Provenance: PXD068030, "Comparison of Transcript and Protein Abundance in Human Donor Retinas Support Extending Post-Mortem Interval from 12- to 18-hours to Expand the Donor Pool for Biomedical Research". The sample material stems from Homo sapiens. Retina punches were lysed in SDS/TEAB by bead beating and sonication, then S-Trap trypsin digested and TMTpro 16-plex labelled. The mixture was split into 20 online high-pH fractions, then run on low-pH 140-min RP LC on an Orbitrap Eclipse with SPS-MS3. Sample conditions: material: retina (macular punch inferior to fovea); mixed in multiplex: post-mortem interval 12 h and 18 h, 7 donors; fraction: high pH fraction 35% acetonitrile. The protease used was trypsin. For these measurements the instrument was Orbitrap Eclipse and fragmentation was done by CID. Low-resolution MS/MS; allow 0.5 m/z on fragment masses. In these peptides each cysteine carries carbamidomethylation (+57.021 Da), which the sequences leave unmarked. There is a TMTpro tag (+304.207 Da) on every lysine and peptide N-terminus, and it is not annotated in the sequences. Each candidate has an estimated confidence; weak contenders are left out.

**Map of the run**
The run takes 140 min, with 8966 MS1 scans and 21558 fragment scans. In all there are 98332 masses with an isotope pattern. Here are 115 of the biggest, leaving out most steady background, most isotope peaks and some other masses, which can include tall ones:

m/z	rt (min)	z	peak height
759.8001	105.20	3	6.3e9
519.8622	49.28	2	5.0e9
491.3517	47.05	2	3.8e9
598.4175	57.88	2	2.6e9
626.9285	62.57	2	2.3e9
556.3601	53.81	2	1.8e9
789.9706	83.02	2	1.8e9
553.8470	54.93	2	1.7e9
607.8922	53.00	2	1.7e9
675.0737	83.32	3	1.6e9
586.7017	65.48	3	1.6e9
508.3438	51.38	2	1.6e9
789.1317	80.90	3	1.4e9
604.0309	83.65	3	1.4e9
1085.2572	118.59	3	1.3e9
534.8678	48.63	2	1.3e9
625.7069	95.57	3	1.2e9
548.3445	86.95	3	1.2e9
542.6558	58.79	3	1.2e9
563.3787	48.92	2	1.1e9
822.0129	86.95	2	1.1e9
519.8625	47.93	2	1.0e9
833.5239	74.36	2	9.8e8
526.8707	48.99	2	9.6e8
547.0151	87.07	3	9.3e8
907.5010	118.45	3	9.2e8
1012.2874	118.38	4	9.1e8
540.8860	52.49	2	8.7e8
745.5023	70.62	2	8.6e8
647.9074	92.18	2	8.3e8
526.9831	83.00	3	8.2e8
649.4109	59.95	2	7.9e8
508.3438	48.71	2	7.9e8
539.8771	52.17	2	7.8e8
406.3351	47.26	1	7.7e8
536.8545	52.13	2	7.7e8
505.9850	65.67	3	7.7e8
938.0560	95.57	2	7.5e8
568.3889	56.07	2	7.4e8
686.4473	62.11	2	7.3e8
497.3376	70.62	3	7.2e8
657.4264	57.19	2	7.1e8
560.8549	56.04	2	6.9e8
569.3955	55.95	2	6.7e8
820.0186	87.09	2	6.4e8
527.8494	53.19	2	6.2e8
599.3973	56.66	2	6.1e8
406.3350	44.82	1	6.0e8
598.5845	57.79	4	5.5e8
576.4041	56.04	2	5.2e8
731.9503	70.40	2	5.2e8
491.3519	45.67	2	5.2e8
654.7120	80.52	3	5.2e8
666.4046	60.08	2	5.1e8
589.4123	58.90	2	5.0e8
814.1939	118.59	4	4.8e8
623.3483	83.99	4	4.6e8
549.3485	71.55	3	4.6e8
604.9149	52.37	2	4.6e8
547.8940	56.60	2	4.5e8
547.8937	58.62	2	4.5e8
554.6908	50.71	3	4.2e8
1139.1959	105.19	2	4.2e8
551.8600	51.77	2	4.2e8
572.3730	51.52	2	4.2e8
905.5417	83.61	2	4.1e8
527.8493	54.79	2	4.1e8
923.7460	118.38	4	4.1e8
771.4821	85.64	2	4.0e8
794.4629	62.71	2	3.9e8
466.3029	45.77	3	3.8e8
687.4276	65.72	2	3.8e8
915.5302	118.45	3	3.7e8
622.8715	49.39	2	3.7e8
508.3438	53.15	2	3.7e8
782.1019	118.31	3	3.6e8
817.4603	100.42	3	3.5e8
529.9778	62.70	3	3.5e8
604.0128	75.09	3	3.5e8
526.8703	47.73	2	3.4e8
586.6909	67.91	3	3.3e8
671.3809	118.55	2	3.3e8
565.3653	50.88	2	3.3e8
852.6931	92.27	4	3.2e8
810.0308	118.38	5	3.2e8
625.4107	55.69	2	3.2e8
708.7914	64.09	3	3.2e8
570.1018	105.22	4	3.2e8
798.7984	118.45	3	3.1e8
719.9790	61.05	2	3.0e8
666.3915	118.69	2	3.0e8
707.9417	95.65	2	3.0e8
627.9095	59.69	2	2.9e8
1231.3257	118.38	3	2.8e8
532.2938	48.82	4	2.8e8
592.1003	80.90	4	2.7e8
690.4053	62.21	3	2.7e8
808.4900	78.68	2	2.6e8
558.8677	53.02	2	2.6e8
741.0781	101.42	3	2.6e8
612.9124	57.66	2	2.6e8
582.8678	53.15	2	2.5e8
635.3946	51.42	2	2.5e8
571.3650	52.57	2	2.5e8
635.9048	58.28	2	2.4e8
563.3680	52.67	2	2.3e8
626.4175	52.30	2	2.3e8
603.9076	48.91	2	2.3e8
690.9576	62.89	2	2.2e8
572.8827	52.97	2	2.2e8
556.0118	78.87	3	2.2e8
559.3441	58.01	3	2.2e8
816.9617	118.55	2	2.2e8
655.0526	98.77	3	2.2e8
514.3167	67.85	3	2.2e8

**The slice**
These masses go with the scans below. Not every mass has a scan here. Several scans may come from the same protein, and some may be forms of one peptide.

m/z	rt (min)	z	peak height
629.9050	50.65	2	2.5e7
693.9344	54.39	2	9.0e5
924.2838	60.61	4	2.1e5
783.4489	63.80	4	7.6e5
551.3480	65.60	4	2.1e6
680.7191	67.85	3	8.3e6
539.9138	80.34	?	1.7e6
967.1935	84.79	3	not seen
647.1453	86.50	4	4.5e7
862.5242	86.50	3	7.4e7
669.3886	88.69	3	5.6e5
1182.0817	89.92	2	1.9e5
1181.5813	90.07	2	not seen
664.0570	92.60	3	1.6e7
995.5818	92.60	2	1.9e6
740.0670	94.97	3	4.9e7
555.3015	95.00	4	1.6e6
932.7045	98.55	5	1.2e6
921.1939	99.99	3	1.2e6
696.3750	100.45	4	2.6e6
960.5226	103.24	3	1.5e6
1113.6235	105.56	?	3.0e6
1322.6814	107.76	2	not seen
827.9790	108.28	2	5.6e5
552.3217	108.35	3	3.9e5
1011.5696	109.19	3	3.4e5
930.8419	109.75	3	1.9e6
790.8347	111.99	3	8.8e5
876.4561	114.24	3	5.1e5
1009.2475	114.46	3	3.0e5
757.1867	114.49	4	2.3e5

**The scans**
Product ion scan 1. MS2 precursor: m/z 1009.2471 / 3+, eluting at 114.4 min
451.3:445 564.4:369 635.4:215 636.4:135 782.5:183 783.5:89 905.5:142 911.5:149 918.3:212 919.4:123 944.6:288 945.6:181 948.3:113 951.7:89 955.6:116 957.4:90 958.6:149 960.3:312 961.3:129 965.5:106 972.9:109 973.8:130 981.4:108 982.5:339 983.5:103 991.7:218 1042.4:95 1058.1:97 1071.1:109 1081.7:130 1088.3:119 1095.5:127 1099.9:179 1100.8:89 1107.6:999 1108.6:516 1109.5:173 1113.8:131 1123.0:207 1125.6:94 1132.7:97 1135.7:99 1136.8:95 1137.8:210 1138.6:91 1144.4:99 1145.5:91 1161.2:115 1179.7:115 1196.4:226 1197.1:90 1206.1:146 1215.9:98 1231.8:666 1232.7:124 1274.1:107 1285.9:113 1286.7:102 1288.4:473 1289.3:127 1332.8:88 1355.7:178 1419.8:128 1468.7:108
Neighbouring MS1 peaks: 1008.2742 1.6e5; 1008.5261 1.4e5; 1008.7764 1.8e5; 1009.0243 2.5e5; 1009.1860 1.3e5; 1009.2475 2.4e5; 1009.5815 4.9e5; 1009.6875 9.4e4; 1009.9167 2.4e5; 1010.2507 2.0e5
Peak assignments: 451.3 is y1 | 564.4 is y2 | 635.4 is y3 | 782.5 is y4 | 911.5 is y5 | 982.5 is y6 | 1095.5 is y7 | 960.3 is y15 2+ | 944.6 is b6 | 1107.6 is b7 | 1332.8 is b9 | 1419.8 is b10 | 1058.1 is b17 2+ | 1196.4 is b19 2+ | 1231.8 is b20 2+ | 1288.4 is b21 2+ | 965.5 is y6-NH3 | 1179.7 is y8-NH3 | 1113.8 is b18-H2O 2+ | 783.5 is y4 isotope | 945.6 is b6 isotope | 983.5 is y6 isotope | 1108.6 is b7 isotope
Putative peptide: QNVQGLYPQSPLLSTIAEFALK - secure
From: Putative HERC2-like protein 3 (HERC2P3, Q9BVR0) (or a close relative)

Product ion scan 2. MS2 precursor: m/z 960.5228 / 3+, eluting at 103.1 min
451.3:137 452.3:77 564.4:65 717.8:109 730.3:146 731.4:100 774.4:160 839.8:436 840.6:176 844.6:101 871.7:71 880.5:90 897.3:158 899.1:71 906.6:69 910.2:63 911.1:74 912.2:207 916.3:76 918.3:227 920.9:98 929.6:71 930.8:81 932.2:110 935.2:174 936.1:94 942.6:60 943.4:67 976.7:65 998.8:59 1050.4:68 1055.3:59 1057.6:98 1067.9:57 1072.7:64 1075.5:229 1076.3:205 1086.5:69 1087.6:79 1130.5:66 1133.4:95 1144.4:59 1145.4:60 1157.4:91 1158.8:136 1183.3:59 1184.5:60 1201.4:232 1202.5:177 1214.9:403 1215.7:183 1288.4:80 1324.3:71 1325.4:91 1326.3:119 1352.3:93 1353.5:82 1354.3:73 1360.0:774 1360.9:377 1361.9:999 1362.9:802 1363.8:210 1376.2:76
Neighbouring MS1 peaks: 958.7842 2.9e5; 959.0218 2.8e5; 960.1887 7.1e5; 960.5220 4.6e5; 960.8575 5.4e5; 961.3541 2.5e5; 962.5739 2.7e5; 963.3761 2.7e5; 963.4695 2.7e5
Peak assignments: 451.3 is y1 | 564.4 is y2 | 774.4 is y4 | 1057.6 is y6 | 717.8 is y9 2+ | 839.8 is y11 2+ | 897.3 is y12 2+ | 1075.5 is y15 2+ | 730.3 is b3 | 844.6 is b4 | 1086.5 is b6 | 1201.4 is b7 | 1214.9 is b17 2+ | 942.6 is y5-H2O | 1184.5 is b7-NH3 | 1202.5 is b7 isotope
Putative peptide: FYDNIEDMIGYRPWPLIK via the M+1 peak - secure
From: Sodium- and chloride-dependent GABA transporter 2 (SLC6A13, Q9NSD5)

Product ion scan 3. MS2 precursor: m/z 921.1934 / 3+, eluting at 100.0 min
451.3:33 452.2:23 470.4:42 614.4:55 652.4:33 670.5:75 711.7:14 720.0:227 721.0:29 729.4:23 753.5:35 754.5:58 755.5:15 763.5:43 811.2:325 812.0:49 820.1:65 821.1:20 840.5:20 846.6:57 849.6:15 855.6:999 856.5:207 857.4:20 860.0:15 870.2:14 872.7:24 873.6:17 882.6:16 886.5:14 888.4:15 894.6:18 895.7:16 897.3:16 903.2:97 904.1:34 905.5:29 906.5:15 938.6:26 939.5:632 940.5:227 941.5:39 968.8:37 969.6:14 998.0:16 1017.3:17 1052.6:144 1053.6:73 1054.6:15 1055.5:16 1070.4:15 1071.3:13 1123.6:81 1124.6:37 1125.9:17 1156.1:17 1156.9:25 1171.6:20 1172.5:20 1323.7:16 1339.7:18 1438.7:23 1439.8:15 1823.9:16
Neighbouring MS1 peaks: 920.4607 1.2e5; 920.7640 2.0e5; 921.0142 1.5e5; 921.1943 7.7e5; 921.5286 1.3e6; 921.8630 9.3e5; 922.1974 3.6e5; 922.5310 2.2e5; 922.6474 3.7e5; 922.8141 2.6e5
Peak assignments: 451.3 is y1 | 614.4 is y2 | 729.4 is y3 | 939.5 is y5 | 470.4 is y5 2+ | 1052.6 is y6 | 1123.6 is y7 | 652.4 is b3 | 753.5 is b4 | 1339.7 is b11 | 670.5 is b11 2+ | 1438.7 is b12 | 720.0 is b12 2+ | 763.5 is b13 2+ | 820.1 is b14 2+ | 855.6 is b15 2+ | 754.5 is b13-H2O 2+ | 811.2 is b14-H2O 2+ | 846.6 is b15-H2O 2+ | 903.2 is b16-H2O 2+ | 1053.6 is y6 isotope | 1124.6 is y7 isotope | 1439.8 is b12 isotope
Putative peptide: FSITSQSGGGLVSLALPLDYK - secure
From: Cadherin EGF LAG seven-pass G-type receptor 2 (CELSR2, Q9HCU4)

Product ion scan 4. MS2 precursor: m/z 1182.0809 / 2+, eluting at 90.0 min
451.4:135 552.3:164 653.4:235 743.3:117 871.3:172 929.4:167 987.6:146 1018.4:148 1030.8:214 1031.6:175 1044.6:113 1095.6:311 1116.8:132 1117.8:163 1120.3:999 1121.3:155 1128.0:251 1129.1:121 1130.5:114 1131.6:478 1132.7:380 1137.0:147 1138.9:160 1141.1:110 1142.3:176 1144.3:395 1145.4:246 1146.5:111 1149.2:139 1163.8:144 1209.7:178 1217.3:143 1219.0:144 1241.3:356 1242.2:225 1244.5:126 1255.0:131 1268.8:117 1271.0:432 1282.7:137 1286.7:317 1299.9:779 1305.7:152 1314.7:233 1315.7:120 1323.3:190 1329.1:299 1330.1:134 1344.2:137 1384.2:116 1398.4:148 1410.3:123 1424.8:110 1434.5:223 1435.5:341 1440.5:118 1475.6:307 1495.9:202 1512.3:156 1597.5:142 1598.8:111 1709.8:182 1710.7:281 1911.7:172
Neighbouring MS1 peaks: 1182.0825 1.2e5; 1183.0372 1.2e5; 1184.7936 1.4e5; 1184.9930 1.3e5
Peak assignments: 451.4 is y1 | 552.3 is y2 | 653.4 is y3 | 929.4 is y5 | 743.3 is b3 | 871.3 is b4 | 1217.3 is b6 | 1709.8 is b10 | 1911.7 is b12 | 1314.7 is y8-NH3 | 1315.7 is y8-NH3 isotope
Putative peptide: FCMQCWSEYLTTK via the M+1 peak - secure
From: E3 ubiquitin-protein ligase ARIH1 (ARIH1, Q9Y4X5)

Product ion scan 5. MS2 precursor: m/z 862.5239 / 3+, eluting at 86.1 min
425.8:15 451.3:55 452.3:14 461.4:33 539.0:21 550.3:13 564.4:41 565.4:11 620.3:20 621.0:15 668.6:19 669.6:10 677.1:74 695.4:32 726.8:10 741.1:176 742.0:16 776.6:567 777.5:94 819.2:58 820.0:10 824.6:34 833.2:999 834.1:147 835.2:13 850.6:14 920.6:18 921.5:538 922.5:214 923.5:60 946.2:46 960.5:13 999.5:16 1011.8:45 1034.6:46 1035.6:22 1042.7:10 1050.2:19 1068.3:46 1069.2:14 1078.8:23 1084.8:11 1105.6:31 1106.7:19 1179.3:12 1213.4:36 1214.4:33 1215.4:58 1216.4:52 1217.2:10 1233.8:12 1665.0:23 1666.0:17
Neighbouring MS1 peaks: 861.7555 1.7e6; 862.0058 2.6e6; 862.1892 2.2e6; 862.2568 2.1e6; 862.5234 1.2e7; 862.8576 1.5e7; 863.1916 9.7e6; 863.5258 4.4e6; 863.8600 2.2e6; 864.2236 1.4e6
Peak assignments: 451.3 is y1 | 564.4 is y2 | 695.4 is y3 | 921.5 is y5 | 461.4 is y5 2+ | 1034.6 is y6 | 1105.6 is y7 | 850.6 is b2 | 539.0 is b4 2+ | 677.1 is b6 2+ | 741.1 is b7 2+ | 776.6 is b8 2+ | 1665.0 is b9 | 833.2 is b9 2+ | 946.2 is b11 2+ | 1011.8 is b12 2+ | 1068.3 is b13 2+ | 452.3 is y1 isotope | 565.4 is y2 isotope | 922.5 is y5 isotope | 1035.6 is y6 isotope | 1106.7 is y7 isotope | 1666.0 is b9 isotope
Putative peptide: LKPEYLQALPEMLK - secure
From: Glutathione S-transferase Mu 2 (GSTM2, P28161)

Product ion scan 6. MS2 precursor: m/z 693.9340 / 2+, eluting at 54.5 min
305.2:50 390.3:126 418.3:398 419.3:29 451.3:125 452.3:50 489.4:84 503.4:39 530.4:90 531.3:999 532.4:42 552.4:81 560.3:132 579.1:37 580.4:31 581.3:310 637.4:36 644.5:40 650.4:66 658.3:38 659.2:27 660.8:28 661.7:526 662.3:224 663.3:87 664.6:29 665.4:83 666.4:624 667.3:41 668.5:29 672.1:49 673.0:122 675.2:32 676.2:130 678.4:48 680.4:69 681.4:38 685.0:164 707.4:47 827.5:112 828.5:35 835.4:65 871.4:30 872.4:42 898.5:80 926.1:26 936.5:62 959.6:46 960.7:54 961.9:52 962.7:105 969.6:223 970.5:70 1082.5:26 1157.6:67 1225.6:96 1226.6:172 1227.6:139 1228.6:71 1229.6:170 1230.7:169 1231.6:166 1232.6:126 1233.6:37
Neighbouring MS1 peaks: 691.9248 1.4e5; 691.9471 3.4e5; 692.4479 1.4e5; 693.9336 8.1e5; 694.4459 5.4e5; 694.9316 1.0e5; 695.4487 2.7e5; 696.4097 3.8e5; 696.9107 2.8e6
Peak assignments: 451.3 is y1 | 552.4 is y2 | 680.4 is y3 | 827.5 is y4 | 898.5 is y5 | 969.6 is y6 | 418.3 is b1 | 489.4 is b2 | 560.3 is b3 | 707.4 is b4 | 835.4 is b5 | 936.5 is b6 | 662.3 is y3-H2O | 390.3 is a1 | 685.0 is precursor-H2O 2+ | 419.3 is b1 isotope | 452.3 is y1 isotope | 663.3 is y3-H2O isotope | 681.4 is y3 isotope | 828.5 is y4 isotope | 970.5 is y6 isotope
Putative peptide: IAAFQTK - secure
From: Protein HEG homolog 1 (HEG1, Q9ULI3)

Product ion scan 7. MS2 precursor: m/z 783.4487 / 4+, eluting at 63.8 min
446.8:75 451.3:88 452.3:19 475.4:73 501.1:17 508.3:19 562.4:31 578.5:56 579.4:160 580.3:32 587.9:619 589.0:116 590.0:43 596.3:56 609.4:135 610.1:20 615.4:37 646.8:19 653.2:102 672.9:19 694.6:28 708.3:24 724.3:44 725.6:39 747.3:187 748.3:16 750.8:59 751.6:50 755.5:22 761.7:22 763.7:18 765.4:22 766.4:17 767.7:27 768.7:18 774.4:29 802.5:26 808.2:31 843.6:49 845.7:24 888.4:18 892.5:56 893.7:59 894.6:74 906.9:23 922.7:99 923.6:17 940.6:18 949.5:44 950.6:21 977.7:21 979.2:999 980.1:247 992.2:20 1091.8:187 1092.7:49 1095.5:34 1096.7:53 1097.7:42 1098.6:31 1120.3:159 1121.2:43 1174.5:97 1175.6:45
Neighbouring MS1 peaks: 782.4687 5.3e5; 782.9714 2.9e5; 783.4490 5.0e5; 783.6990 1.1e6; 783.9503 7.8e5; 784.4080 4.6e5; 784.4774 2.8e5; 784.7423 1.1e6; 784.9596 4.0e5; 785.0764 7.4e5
Peak assignments: 451.3 is y1 | 579.4 is y2 | 708.3 is y3 | 892.5 is y5 | 949.5 is y6 | 1174.5 is y8 | 587.9 is y8 2+ | 977.7 is y16 2+ | 922.7 is b11 2+ | 979.2 is b12 2+ | 1091.8 is b14 2+ | 1120.3 is b15 2+ | 452.3 is y1 isotope | 580.3 is y2 isotope | 950.6 is y6 isotope | 1175.6 is y8 isotope
Putative peptide: YYNKPLLGQTGLPQGPSEQK - secure
From: Cadherin EGF LAG seven-pass G-type receptor 2 (CELSR2, Q9HCU4)

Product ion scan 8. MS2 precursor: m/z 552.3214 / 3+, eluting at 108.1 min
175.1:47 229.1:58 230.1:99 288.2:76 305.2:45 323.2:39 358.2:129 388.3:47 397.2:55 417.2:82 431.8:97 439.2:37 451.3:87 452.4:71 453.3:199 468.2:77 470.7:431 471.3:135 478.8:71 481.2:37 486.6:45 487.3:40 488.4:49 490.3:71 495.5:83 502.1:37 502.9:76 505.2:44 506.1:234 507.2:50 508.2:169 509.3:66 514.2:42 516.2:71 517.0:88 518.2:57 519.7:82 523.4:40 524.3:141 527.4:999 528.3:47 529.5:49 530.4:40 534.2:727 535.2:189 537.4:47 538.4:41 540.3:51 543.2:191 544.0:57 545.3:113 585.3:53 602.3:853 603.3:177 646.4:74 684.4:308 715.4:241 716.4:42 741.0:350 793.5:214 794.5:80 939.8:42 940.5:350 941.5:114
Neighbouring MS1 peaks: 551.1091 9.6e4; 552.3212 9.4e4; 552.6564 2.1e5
Peak assignments: 175.1 is y1 | 288.2 is y2 | 417.2 is y3 | 545.3 is y4 | 602.3 is y5 | 715.4 is y6 | 358.2 is y6 2+ | 431.8 is y7 2+ | 505.2 is y8 2+ | 646.4 is b3 | 793.5 is b4 | 940.5 is b5 | 470.7 is b5 2+ | 527.4 is b6 2+ | 684.4 is b9 2+ | 741.0 is b10 2+ | 585.3 is y5-NH3 | 603.3 is y5 isotope | 716.4 is y6 isotope | 794.5 is b4 isotope | 941.5 is b5 isotope
Putative peptide: LLDFFLGQEIR - secure
From: Metal transporter CNNM4 (CNNM4, Q6P4Q7)

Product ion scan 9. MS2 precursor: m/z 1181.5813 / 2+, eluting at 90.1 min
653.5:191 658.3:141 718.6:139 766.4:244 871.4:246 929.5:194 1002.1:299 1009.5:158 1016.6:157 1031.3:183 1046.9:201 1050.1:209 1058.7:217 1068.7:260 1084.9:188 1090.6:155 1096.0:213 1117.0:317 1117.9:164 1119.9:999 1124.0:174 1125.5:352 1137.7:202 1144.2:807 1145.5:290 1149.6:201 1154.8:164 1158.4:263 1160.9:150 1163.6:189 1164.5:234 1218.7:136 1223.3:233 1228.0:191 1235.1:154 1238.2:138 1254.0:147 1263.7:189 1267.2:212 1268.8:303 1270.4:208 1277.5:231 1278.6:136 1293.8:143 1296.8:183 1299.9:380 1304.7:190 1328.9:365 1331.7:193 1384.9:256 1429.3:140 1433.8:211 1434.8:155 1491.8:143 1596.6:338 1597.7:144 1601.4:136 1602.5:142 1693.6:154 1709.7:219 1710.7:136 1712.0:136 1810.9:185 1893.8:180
Peak assignments: 653.5 is y3 | 766.4 is y4 | 929.5 is y5 | 1058.7 is y6 | 1145.5 is y7 | 1331.7 is y8 | 1491.8 is y9 | 871.4 is b4 | 1031.3 is b5 | 1304.7 is b7 | 1596.6 is b9 | 1709.7 is b10 | 1810.9 is b11 | 1893.8 is b12-H2O or y12-NH3 | 1597.7 is b9 isotope | 1710.7 is b10 isotope
Putative peptide: FCMQCWSEYLTTK - secure
From: E3 ubiquitin-protein ligase ARIH1 (ARIH1, Q9Y4X5)

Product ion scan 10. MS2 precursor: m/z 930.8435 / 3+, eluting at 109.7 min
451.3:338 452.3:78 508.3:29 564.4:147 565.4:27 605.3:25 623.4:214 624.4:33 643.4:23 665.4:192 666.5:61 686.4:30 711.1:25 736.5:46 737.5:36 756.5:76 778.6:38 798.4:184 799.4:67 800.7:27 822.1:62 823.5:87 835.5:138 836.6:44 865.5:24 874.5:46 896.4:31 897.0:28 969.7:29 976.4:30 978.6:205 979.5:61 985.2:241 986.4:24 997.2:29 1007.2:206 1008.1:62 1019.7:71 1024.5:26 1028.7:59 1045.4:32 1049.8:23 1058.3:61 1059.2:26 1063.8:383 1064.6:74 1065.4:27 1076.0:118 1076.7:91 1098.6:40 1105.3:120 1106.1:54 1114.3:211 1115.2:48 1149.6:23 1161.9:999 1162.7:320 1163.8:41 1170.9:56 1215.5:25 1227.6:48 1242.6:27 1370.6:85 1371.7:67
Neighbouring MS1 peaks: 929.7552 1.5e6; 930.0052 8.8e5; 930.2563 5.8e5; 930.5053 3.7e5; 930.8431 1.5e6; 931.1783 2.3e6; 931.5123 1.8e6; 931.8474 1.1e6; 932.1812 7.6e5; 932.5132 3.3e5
Peak assignments: 451.3 is y1 | 564.4 is y2 | 665.4 is y3 | 778.6 is y4 | 835.5 is y5 | 711.1 is y10 2+ | 997.2 is y15 2+ | 798.4 is b4 | 1024.5 is b6 | 1242.6 is b8 | 1370.6 is b9 | 865.5 is b12 2+ | 978.6 is b14 2+ | 1007.2 is b15 2+ | 1063.8 is b16 2+ | 1114.3 is b17 2+ | 1105.3 is b17-H2O 2+ | 1161.9 is b18-H2O 2+ | 565.4 is y2 isotope | 666.5 is y3 isotope | 799.4 is b4 isotope | 836.6 is y5 isotope | 1371.7 is b9 isotope
Putative peptide: FSCVPESMQPFDLLGITIK - secure
From: Multivesicular body subunit 12B (MVB12B, Q9H7P6)

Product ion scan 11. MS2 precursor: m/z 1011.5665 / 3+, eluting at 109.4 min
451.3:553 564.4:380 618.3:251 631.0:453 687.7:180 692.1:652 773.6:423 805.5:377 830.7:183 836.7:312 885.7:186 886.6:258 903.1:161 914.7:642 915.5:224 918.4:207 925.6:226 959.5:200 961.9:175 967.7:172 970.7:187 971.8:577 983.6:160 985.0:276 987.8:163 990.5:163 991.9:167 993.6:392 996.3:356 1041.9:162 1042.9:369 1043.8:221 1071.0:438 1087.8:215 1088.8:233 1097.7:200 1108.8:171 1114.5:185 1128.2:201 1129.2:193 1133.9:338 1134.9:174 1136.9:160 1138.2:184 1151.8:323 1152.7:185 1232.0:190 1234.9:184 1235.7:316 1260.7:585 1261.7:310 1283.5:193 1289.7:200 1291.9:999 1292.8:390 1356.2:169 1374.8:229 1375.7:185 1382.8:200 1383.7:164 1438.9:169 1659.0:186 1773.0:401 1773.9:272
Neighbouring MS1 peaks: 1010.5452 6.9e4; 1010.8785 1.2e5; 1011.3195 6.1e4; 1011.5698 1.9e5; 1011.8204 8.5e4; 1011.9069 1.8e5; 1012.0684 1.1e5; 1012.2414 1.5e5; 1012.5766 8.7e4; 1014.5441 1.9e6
Peak assignments: 451.3 is y1 | 564.4 is y2 | 805.5 is y4 | 1260.7 is y9 | 631.0 is y9 2+ | 1374.8 is y10 | 618.3 is b3 | 918.4 is b6 | 1382.8 is b10 | 773.6 is b11 2+ | 1659.0 is b12 | 1773.0 is b13 | 1114.5 is b18 2+ | 1291.9 is b21 2+ | 886.6 is y5-H2O | 1261.7 is y9 isotope | 1375.7 is y10 isotope | 1383.7 is b10 isotope | 1773.9 is b13 isotope
Putative peptide: IISGNELGFFYLNPDSGVLQLK - secure
From: Protocadherin Fat 3 (FAT3, Q8TDW7)

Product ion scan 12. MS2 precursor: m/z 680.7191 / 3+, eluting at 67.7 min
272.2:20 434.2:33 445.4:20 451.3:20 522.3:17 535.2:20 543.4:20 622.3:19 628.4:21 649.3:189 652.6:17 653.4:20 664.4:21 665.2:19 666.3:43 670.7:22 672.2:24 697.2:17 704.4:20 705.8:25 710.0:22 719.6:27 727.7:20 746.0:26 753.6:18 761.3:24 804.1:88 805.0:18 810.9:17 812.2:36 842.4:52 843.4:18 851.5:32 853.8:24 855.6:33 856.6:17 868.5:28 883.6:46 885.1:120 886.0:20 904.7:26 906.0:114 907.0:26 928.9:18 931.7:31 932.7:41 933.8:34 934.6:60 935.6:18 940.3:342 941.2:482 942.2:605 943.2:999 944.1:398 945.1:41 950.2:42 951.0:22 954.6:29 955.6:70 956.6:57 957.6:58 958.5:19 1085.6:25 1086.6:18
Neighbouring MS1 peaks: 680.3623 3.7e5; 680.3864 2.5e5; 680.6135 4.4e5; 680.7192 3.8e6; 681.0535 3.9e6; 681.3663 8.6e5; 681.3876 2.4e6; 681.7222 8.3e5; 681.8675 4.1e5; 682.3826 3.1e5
Peak assignments: 704.4 is y3 | 851.5 is y4 | 1085.6 is y6 | 628.4 is y8 2+ | 710.0 is y9 2+ | 804.1 is y11 2+ | 434.2 is b1 | 535.2 is b2 | 842.4 is b5 | 955.6 is b6 | 885.1 is b10 2+ | 843.4 is b5 isotope | 1086.6 is y6 isotope
Putative peptide: ETSYGLSFFKPR - probable
From: Sorting and assembly machinery component 50 homolog (SAMM50, Q9Y512)

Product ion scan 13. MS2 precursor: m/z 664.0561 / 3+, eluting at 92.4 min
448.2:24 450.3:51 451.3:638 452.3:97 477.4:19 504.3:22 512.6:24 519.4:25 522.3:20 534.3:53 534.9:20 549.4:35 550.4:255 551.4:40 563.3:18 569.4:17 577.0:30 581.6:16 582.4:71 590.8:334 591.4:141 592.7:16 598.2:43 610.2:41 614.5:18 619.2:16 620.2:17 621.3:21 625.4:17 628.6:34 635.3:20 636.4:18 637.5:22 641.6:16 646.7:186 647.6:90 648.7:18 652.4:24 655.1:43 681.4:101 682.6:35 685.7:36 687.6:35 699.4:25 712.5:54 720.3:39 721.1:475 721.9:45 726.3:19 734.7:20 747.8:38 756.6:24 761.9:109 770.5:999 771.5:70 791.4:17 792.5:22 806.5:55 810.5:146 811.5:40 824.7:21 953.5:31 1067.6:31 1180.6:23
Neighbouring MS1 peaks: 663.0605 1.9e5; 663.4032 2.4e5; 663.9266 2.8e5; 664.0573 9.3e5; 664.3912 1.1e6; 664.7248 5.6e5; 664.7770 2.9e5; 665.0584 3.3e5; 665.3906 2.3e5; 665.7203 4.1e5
Peak assignments: 451.3 is y1 | 550.4 is y2 | 681.4 is y3 | 810.5 is y4 | 806.5 is b5 | 953.5 is b6 | 1067.6 is b7 | 534.3 is b7 2+ | 1180.6 is b8 | 590.8 is b8 2+ | 721.1 is b10 2+ | 770.5 is b11 2+ | 792.5 is y4-H2O | 646.7 is b9-H2O 2+ | 452.3 is y1 isotope | 551.4 is y2 isotope | 682.6 is y3 isotope | 811.5 is y4 isotope
Putative peptide: TLSSIFNIEMVK - secure
From: ATP synthase mitochondrial F1 complex assembly factor 1 (ATPAF1, Q5TC12)

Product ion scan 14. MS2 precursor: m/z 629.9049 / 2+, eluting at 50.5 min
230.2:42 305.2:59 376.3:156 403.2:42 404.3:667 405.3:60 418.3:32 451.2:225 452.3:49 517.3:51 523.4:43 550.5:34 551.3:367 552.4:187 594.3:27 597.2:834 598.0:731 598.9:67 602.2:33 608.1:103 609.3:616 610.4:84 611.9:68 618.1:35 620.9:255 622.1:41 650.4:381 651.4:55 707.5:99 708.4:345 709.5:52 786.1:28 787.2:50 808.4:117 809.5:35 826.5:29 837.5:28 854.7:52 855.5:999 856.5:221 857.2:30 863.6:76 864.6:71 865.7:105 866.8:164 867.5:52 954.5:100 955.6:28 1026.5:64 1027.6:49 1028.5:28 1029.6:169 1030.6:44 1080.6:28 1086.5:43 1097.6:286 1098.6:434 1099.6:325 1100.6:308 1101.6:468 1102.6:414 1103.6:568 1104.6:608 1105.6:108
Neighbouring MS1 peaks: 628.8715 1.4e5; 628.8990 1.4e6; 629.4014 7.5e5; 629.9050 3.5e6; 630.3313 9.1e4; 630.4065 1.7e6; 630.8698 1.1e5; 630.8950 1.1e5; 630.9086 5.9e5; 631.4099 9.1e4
Peak assignments: none
Putative peptide: no peptide assigned

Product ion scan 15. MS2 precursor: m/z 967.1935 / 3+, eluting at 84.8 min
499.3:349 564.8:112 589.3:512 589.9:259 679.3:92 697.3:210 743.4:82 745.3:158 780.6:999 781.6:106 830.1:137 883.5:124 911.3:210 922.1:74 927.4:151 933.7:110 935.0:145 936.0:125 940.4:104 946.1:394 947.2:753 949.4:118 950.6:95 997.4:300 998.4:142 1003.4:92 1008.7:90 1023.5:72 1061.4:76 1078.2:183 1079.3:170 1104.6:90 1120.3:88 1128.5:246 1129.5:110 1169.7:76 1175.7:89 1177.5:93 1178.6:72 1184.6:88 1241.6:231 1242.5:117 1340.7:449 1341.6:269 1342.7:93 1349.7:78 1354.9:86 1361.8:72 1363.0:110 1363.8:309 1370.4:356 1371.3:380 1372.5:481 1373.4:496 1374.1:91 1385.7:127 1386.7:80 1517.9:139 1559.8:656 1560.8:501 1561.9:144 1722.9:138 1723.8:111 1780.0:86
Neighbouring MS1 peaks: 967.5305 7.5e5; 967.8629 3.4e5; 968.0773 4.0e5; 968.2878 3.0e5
Peak assignments: 745.3 is y7 | 1177.5 is y8 | 589.3 is y8 2+ | 1349.7 is y10 | 1559.8 is y12 | 780.6 is y12 2+ | 830.1 is y13 2+ | 1175.7 is y19 2+ | 697.3 is b4 | 883.5 is b5 | 940.4 is b6 | 997.4 is b7 | 499.3 is b7 2+ | 1128.5 is b8 | 564.8 is b8 2+ | 1241.6 is b9 | 1340.7 is b10 | 1722.9 is b14 | 1078.2 is b15 2+ | 1363.0 is b21 2+ | 679.3 is b4-H2O | 998.4 is b7 isotope | 1129.5 is b8 isotope | 1178.6 is y8 isotope | 1242.5 is b9 isotope | 1341.6 is b10 isotope | 1560.8 is y12 isotope | 1723.8 is b14 isotope
Putative peptide: SASFWGGMLVPIGDKPSSIADR - secure
From: Sorting and assembly machinery component 50 homolog (SAMM50, Q9Y512)

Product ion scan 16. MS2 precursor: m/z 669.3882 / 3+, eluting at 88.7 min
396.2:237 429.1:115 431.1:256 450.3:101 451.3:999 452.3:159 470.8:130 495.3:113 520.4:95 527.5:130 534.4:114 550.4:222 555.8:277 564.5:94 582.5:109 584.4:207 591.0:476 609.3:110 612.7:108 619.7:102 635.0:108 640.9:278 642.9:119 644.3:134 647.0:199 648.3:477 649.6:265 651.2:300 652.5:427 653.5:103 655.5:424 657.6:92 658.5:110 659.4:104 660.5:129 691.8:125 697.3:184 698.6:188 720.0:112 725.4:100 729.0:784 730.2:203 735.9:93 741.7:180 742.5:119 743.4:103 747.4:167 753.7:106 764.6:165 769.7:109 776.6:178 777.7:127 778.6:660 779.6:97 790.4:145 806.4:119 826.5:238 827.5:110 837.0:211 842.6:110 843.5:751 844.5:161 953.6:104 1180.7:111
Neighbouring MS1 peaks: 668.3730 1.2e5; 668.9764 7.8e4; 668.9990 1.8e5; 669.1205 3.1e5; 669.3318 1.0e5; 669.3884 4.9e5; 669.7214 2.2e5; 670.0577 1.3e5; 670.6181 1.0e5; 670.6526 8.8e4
Relative to scan 13, the neutral mass is about 16.00 Da heavier. Recurring here: that scan's b5, b6, b7 2+, b8, b8 2+, y1 and y2. Shifted by that mass, divided by the ion's charge: scan 13's b10 2+ to 729.0, b11 2+ to 778.6, y3 to 697.3, y4 to 826.5.
Peak assignments: 451.3 is y1 | 550.4 is y2 | 697.3 is y3 | 826.5 is y4 | 527.5 is y6 2+ | 657.6 is y8 2+ | 806.4 is b5 | 953.6 is b6 | 534.4 is b7 2+ | 1180.7 is b8 | 591.0 is b8 2+ | 655.5 is b9 2+ | 729.0 is b10 2+ | 778.6 is b11 2+ | 452.3 is y1 isotope | 827.5 is y4 isotope
Putative peptide: TLSSIFNIEM(ox)VK - secure
From: ATP synthase mitochondrial F1 complex assembly factor 1 (ATPAF1, Q5TC12)

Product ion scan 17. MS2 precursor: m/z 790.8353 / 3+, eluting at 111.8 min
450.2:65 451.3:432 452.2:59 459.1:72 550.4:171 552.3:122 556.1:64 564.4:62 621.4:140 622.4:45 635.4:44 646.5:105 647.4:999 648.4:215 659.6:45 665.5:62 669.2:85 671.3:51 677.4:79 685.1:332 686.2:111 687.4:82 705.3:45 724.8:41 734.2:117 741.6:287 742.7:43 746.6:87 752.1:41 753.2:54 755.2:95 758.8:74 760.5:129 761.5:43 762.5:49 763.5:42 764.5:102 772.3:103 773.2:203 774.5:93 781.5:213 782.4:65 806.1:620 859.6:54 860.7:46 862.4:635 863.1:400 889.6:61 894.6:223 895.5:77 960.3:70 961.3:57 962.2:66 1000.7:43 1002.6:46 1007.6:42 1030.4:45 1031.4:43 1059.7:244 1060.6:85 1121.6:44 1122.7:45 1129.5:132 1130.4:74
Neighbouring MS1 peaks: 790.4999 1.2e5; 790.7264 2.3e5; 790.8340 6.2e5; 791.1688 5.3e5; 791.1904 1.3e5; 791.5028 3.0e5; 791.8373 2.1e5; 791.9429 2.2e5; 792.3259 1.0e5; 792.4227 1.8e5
Peak assignments: 451.3 is y1 | 550.4 is y2 | 647.4 is y3 | 760.5 is y4 | 889.6 is y5 | 1002.6 is y6 | 646.5 is b3 | 859.6 is b5 | 1059.7 is b7 | 635.4 is b9 2+ | 685.1 is b10 2+ | 741.6 is b11 2+ | 862.4 is b13 2+ | 806.1 is b12 2+ or y12 2+ | 452.2 is y1 isotope | 648.4 is y3 isotope | 761.5 is y4 isotope | 1060.6 is b7 isotope
Putative peptide: ILDNVSLPLVLELPVK - secure
From: Ubiquitin carboxyl-terminal hydrolase 38 (USP38, Q8NB14)

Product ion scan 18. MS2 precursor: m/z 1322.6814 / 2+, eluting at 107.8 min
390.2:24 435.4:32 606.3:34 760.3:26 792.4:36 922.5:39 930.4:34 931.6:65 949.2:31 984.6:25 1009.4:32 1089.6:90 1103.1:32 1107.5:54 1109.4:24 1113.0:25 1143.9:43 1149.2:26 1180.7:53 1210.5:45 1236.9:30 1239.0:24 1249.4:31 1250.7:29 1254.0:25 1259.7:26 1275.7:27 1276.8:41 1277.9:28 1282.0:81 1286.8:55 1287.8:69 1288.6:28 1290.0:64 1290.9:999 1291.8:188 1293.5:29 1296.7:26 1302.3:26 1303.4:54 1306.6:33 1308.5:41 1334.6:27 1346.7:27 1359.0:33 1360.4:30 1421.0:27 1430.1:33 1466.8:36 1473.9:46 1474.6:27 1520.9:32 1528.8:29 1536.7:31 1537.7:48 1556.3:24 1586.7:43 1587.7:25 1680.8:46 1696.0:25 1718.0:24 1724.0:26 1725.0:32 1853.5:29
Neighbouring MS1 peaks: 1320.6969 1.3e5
Peak assignments: 390.2 is y4 | 760.3 is y8 | 930.4 is y10 | 1536.7 is y15 | 606.3 is b3 | 792.4 is b4 | 1107.5 is b7 | 1089.6 is b7-H2O
Putative peptide: EATWESVSM(ox)MLQLGGTVIGSAR via the M+1 peak - outside chance; alternatively EATWESVSMM(ox)LQLGGTVIGSAR via the M+1 peak - outside chance
Localization is not certain.
From: ATP-dependent 6-phosphofructokinase, muscle type (PFKM, P08237), if the peptide is right

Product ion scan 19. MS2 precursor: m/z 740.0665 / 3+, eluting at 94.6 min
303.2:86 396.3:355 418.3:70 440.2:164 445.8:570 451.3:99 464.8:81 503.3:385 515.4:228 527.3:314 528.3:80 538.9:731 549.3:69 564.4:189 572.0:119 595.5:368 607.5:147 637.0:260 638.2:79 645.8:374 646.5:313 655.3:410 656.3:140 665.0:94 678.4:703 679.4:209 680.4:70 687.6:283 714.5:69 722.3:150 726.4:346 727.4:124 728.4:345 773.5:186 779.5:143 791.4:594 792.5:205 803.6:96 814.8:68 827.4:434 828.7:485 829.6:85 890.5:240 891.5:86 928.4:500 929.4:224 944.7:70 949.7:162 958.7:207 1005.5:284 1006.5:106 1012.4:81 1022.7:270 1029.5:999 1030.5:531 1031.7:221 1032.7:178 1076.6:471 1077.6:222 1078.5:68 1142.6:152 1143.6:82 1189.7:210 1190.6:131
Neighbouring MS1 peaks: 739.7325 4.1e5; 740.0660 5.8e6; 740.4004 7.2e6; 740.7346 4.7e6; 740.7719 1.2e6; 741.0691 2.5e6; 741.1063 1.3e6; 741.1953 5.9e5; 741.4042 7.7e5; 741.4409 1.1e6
Peak assignments: 303.2 is y2 | 440.2 is y3 | 527.3 is y4 | 655.3 is y5 | 726.4 is y6 | 827.4 is y7 | 928.4 is y8 | 464.8 is y8 2+ | 1029.5 is y9 | 515.4 is y9 2+ | 1142.6 is y10 | 572.0 is y10 2+ | 607.5 is y11 2+ | 665.0 is y12 2+ | 714.5 is y13 2+ | 418.3 is b1 | 549.3 is b2 | 678.4 is b3 | 791.4 is b4 | 890.5 is b5 | 1005.5 is b6 | 1076.6 is b7 | 1189.7 is b8 | 595.5 is b8 2+ | 645.8 is b9 2+ | 958.7 is b15 2+ | 1022.7 is b16 2+ | 637.0 is b9-H2O 2+ | 687.6 is b10-H2O 2+ | 949.7 is b15-H2O 2+ | 773.5 is b4-H2O or b12-H2O 2+ | 528.3 is y4 isotope | 656.3 is y5 isotope | 679.4 is b3 isotope | 727.4 is y6 isotope | 792.5 is b4 isotope | 891.5 is b5 isotope | 929.4 is y8 isotope | 1006.5 is b6 isotope | 1030.5 is y9 isotope | 1077.6 is b7 isotope | 1143.6 is y10 isotope | 1190.6 is b8 isotope
Putative peptide: IMEIVDAITTTAQSHQR - secure
From: ATP-dependent 6-phosphofructokinase, muscle type (PFKM, P08237)

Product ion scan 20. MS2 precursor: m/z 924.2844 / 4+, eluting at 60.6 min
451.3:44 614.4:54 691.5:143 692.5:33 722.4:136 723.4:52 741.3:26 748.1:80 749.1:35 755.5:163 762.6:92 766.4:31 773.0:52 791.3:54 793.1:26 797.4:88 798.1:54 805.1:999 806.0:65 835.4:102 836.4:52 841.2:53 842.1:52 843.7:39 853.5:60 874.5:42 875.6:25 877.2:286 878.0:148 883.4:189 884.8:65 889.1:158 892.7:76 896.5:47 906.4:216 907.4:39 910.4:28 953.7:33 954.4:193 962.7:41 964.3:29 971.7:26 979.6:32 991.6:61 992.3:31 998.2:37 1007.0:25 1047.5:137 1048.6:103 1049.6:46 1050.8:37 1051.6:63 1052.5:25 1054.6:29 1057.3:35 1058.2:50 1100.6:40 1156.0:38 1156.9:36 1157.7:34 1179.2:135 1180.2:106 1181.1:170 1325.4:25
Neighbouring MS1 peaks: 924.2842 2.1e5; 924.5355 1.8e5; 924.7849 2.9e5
Peak assignments: 451.3 is y1 | 722.4 is y4 | 835.4 is y5 | 1047.5 is y7 | 1100.6 is y16 2+ | 691.5 is b7 2+ | 797.4 is b9 2+ | 971.7 is b13 2+ | 1007.0 is b14 2+ | 883.4 is b17 3+ | 877.2 is y11 2+ or b17-H2O 3+ | 723.4 is y4 isotope | 836.4 is y5 isotope | 1048.6 is y7 isotope
Putative peptide: MVKPTTDLVSSSSATTKPDIPSSK - secure
From: Protein piccolo (PCLO, Q9Y6V0)

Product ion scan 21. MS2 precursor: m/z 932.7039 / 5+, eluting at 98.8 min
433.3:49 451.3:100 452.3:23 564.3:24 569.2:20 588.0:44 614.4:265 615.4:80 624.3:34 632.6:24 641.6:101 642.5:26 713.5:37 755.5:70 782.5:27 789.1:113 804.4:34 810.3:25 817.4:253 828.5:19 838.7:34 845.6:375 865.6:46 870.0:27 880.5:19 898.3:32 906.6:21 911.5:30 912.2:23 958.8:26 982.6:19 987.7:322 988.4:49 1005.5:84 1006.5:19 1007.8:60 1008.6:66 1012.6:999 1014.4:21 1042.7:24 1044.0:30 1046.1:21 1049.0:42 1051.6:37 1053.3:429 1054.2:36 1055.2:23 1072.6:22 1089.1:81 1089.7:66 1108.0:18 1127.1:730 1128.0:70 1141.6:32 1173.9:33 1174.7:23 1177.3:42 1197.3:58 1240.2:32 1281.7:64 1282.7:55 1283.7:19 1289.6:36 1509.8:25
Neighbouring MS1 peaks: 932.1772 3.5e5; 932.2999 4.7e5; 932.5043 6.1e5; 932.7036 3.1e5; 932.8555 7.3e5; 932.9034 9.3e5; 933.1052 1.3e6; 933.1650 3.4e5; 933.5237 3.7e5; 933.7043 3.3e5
Peak assignments: none
Putative peptide: none found

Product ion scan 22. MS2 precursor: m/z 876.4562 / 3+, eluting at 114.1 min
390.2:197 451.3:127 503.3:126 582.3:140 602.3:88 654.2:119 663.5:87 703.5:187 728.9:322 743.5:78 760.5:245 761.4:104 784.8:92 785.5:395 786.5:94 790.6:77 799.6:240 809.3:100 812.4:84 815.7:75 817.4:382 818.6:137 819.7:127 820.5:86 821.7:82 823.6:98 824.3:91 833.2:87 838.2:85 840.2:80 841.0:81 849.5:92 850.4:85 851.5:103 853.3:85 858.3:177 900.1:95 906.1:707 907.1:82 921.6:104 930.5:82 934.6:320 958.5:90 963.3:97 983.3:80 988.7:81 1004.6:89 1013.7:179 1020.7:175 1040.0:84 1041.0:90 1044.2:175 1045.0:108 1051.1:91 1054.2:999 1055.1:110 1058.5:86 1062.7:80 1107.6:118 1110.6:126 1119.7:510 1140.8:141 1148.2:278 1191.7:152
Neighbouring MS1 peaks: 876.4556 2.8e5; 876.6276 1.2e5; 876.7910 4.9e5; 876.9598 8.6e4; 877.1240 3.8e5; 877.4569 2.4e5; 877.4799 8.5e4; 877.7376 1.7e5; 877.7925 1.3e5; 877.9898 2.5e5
Peak assignments: 390.2 is y4 | 503.3 is y5 | 602.3 is y6 | 703.5 is y7 | 760.5 is y8 | 817.4 is y9 | 930.5 is y10 | 1058.5 is y11 | 1107.6 is b7 | 728.9 is b10 2+ | 785.5 is b11 2+ | 849.5 is b12 2+ | 906.1 is b13 2+ | 934.6 is b14 2+ | 1013.7 is b16 2+ | 1119.7 is b18 2+ | 1148.2 is b19 2+ | 1191.7 is b20 2+ | 743.5 is y8-NH3 | 1054.2 is b17-H2O 2+ | 761.4 is y8 isotope | 818.6 is y9 isotope
Putative peptide: EATWESVSMMLQLGGTVIGSAR - probable
From: ATP-dependent 6-phosphofructokinase, muscle type (PFKM, P08237)

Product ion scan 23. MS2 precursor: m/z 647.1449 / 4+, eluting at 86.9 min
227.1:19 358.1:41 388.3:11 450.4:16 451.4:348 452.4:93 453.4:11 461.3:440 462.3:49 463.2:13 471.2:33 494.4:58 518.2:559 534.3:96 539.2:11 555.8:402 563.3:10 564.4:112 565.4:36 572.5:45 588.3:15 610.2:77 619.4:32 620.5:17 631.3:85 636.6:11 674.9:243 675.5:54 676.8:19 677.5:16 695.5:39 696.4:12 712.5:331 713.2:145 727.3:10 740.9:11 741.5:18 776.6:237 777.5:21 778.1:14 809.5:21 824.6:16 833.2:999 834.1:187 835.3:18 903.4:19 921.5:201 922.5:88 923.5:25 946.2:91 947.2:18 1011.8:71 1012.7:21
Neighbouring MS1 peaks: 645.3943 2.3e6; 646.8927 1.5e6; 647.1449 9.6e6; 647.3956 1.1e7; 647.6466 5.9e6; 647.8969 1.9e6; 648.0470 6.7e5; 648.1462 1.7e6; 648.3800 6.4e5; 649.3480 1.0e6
The same neutral mass as scan 5, in a different charge state. Shared peaks include that scan's b9 2+, b11 2+, b12 2+, y1, y2, y3, y5 and y5 2+.
Peak assignments: 451.4 is y1 | 564.4 is y2 | 695.5 is y3 | 921.5 is y5 | 461.3 is y5 2+ | 776.6 is b8 2+ | 833.2 is b9 2+ | 946.2 is b11 2+ | 1011.8 is b12 2+ | 452.4 is y1 isotope | 565.4 is y2 isotope | 696.4 is y3 isotope | 922.5 is y5 isotope
Putative peptide: LKPEYLQALPEMLK - secure
From: Glutathione S-transferase Mu 2 (GSTM2, P28161)

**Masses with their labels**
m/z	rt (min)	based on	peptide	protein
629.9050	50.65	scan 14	unknown	-
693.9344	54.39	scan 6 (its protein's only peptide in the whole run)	IAAFQTK	HEG1 (rests on one peptide)
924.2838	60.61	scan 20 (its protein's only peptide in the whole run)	MVKPTTDLVSSSSATTKPDIPSSK	PCLO (rests on one peptide)
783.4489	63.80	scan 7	YYNKPLLGQTGLPQGPSEQK	CELSR2
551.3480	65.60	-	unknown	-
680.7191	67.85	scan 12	ETSYGLSFFKPR	SAMM50
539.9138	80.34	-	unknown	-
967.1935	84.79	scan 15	SASFWGGMLVPIGDKPSSIADR	SAMM50
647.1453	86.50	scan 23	LKPEYLQALPEMLK	GSTM2
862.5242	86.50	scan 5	LKPEYLQALPEMLK	GSTM2
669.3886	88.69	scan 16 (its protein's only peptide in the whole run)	TLSSIFNIEM(ox)VK	ATPAF1 (rests on one peptide)
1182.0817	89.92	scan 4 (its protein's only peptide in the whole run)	FCMQCWSEYLTTK via the M+1 peak	ARIH1 (rests on one peptide)
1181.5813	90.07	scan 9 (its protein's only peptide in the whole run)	FCMQCWSEYLTTK	ARIH1 (rests on one peptide)
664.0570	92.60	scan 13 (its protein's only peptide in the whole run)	TLSSIFNIEMVK	ATPAF1 (rests on one peptide)
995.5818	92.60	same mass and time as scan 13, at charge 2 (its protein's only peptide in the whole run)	TLSSIFNIEMVK	ATPAF1 (rests on one peptide)
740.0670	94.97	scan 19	IMEIVDAITTTAQSHQR	PFKM
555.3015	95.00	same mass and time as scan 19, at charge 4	IMEIVDAITTTAQSHQR	PFKM
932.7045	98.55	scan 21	unknown	-
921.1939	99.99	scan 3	FSITSQSGGGLVSLALPLDYK	CELSR2
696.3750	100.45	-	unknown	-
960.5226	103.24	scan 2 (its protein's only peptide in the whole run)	FYDNIEDMIGYRPWPLIK via the M+1 peak	SLC6A13 (rests on one peptide)
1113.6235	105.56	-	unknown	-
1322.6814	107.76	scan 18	EATWESVSM(ox)MLQLGGTVIGSAR via the M+1 peak (only a guess)	PFKM, if the peptide is right
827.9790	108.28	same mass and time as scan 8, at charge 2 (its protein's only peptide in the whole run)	LLDFFLGQEIR	CNNM4 (rests on one peptide)
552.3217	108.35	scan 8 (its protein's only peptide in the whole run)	LLDFFLGQEIR	CNNM4 (rests on one peptide)
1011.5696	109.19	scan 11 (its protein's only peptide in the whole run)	IISGNELGFFYLNPDSGVLQLK	FAT3 (rests on one peptide)
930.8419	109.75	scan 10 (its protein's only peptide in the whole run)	FSCVPESMQPFDLLGITIK	MVB12B (rests on one peptide)
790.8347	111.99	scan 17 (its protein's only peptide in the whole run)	ILDNVSLPLVLELPVK	USP38 (rests on one peptide)
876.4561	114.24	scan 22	EATWESVSMMLQLGGTVIGSAR	PFKM
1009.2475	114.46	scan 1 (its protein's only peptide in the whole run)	QNVQGLYPQSPLLSTIAEFALK	HERC2P3 (or a close relative) (rests on one peptide)
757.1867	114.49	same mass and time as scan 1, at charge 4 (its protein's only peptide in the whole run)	QNVQGLYPQSPLLSTIAEFALK	HERC2P3 (or a close relative) (rests on one peptide)

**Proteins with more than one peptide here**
- Scans 3 and 7: 2 peptides of Cadherin EGF LAG seven-pass G-type receptor 2 (CELSR2, Q9HCU4). These scans cover residues 656-676 and 1459-1478 of its 2923 residues.
- Scans 12 and 15: 2 peptides of Sorting and assembly machinery component 50 homolog (SAMM50, Q9Y512). These scans cover residues 169-180 and 315-336 of its 469 residues.
- Scans 19 and 22: 2 peptides of ATP-dependent 6-phosphofructokinase, muscle type (PFKM, P08237). These scans cover residues 67-88 and 185-201 of its 780 residues. Scan 18 may belong here too.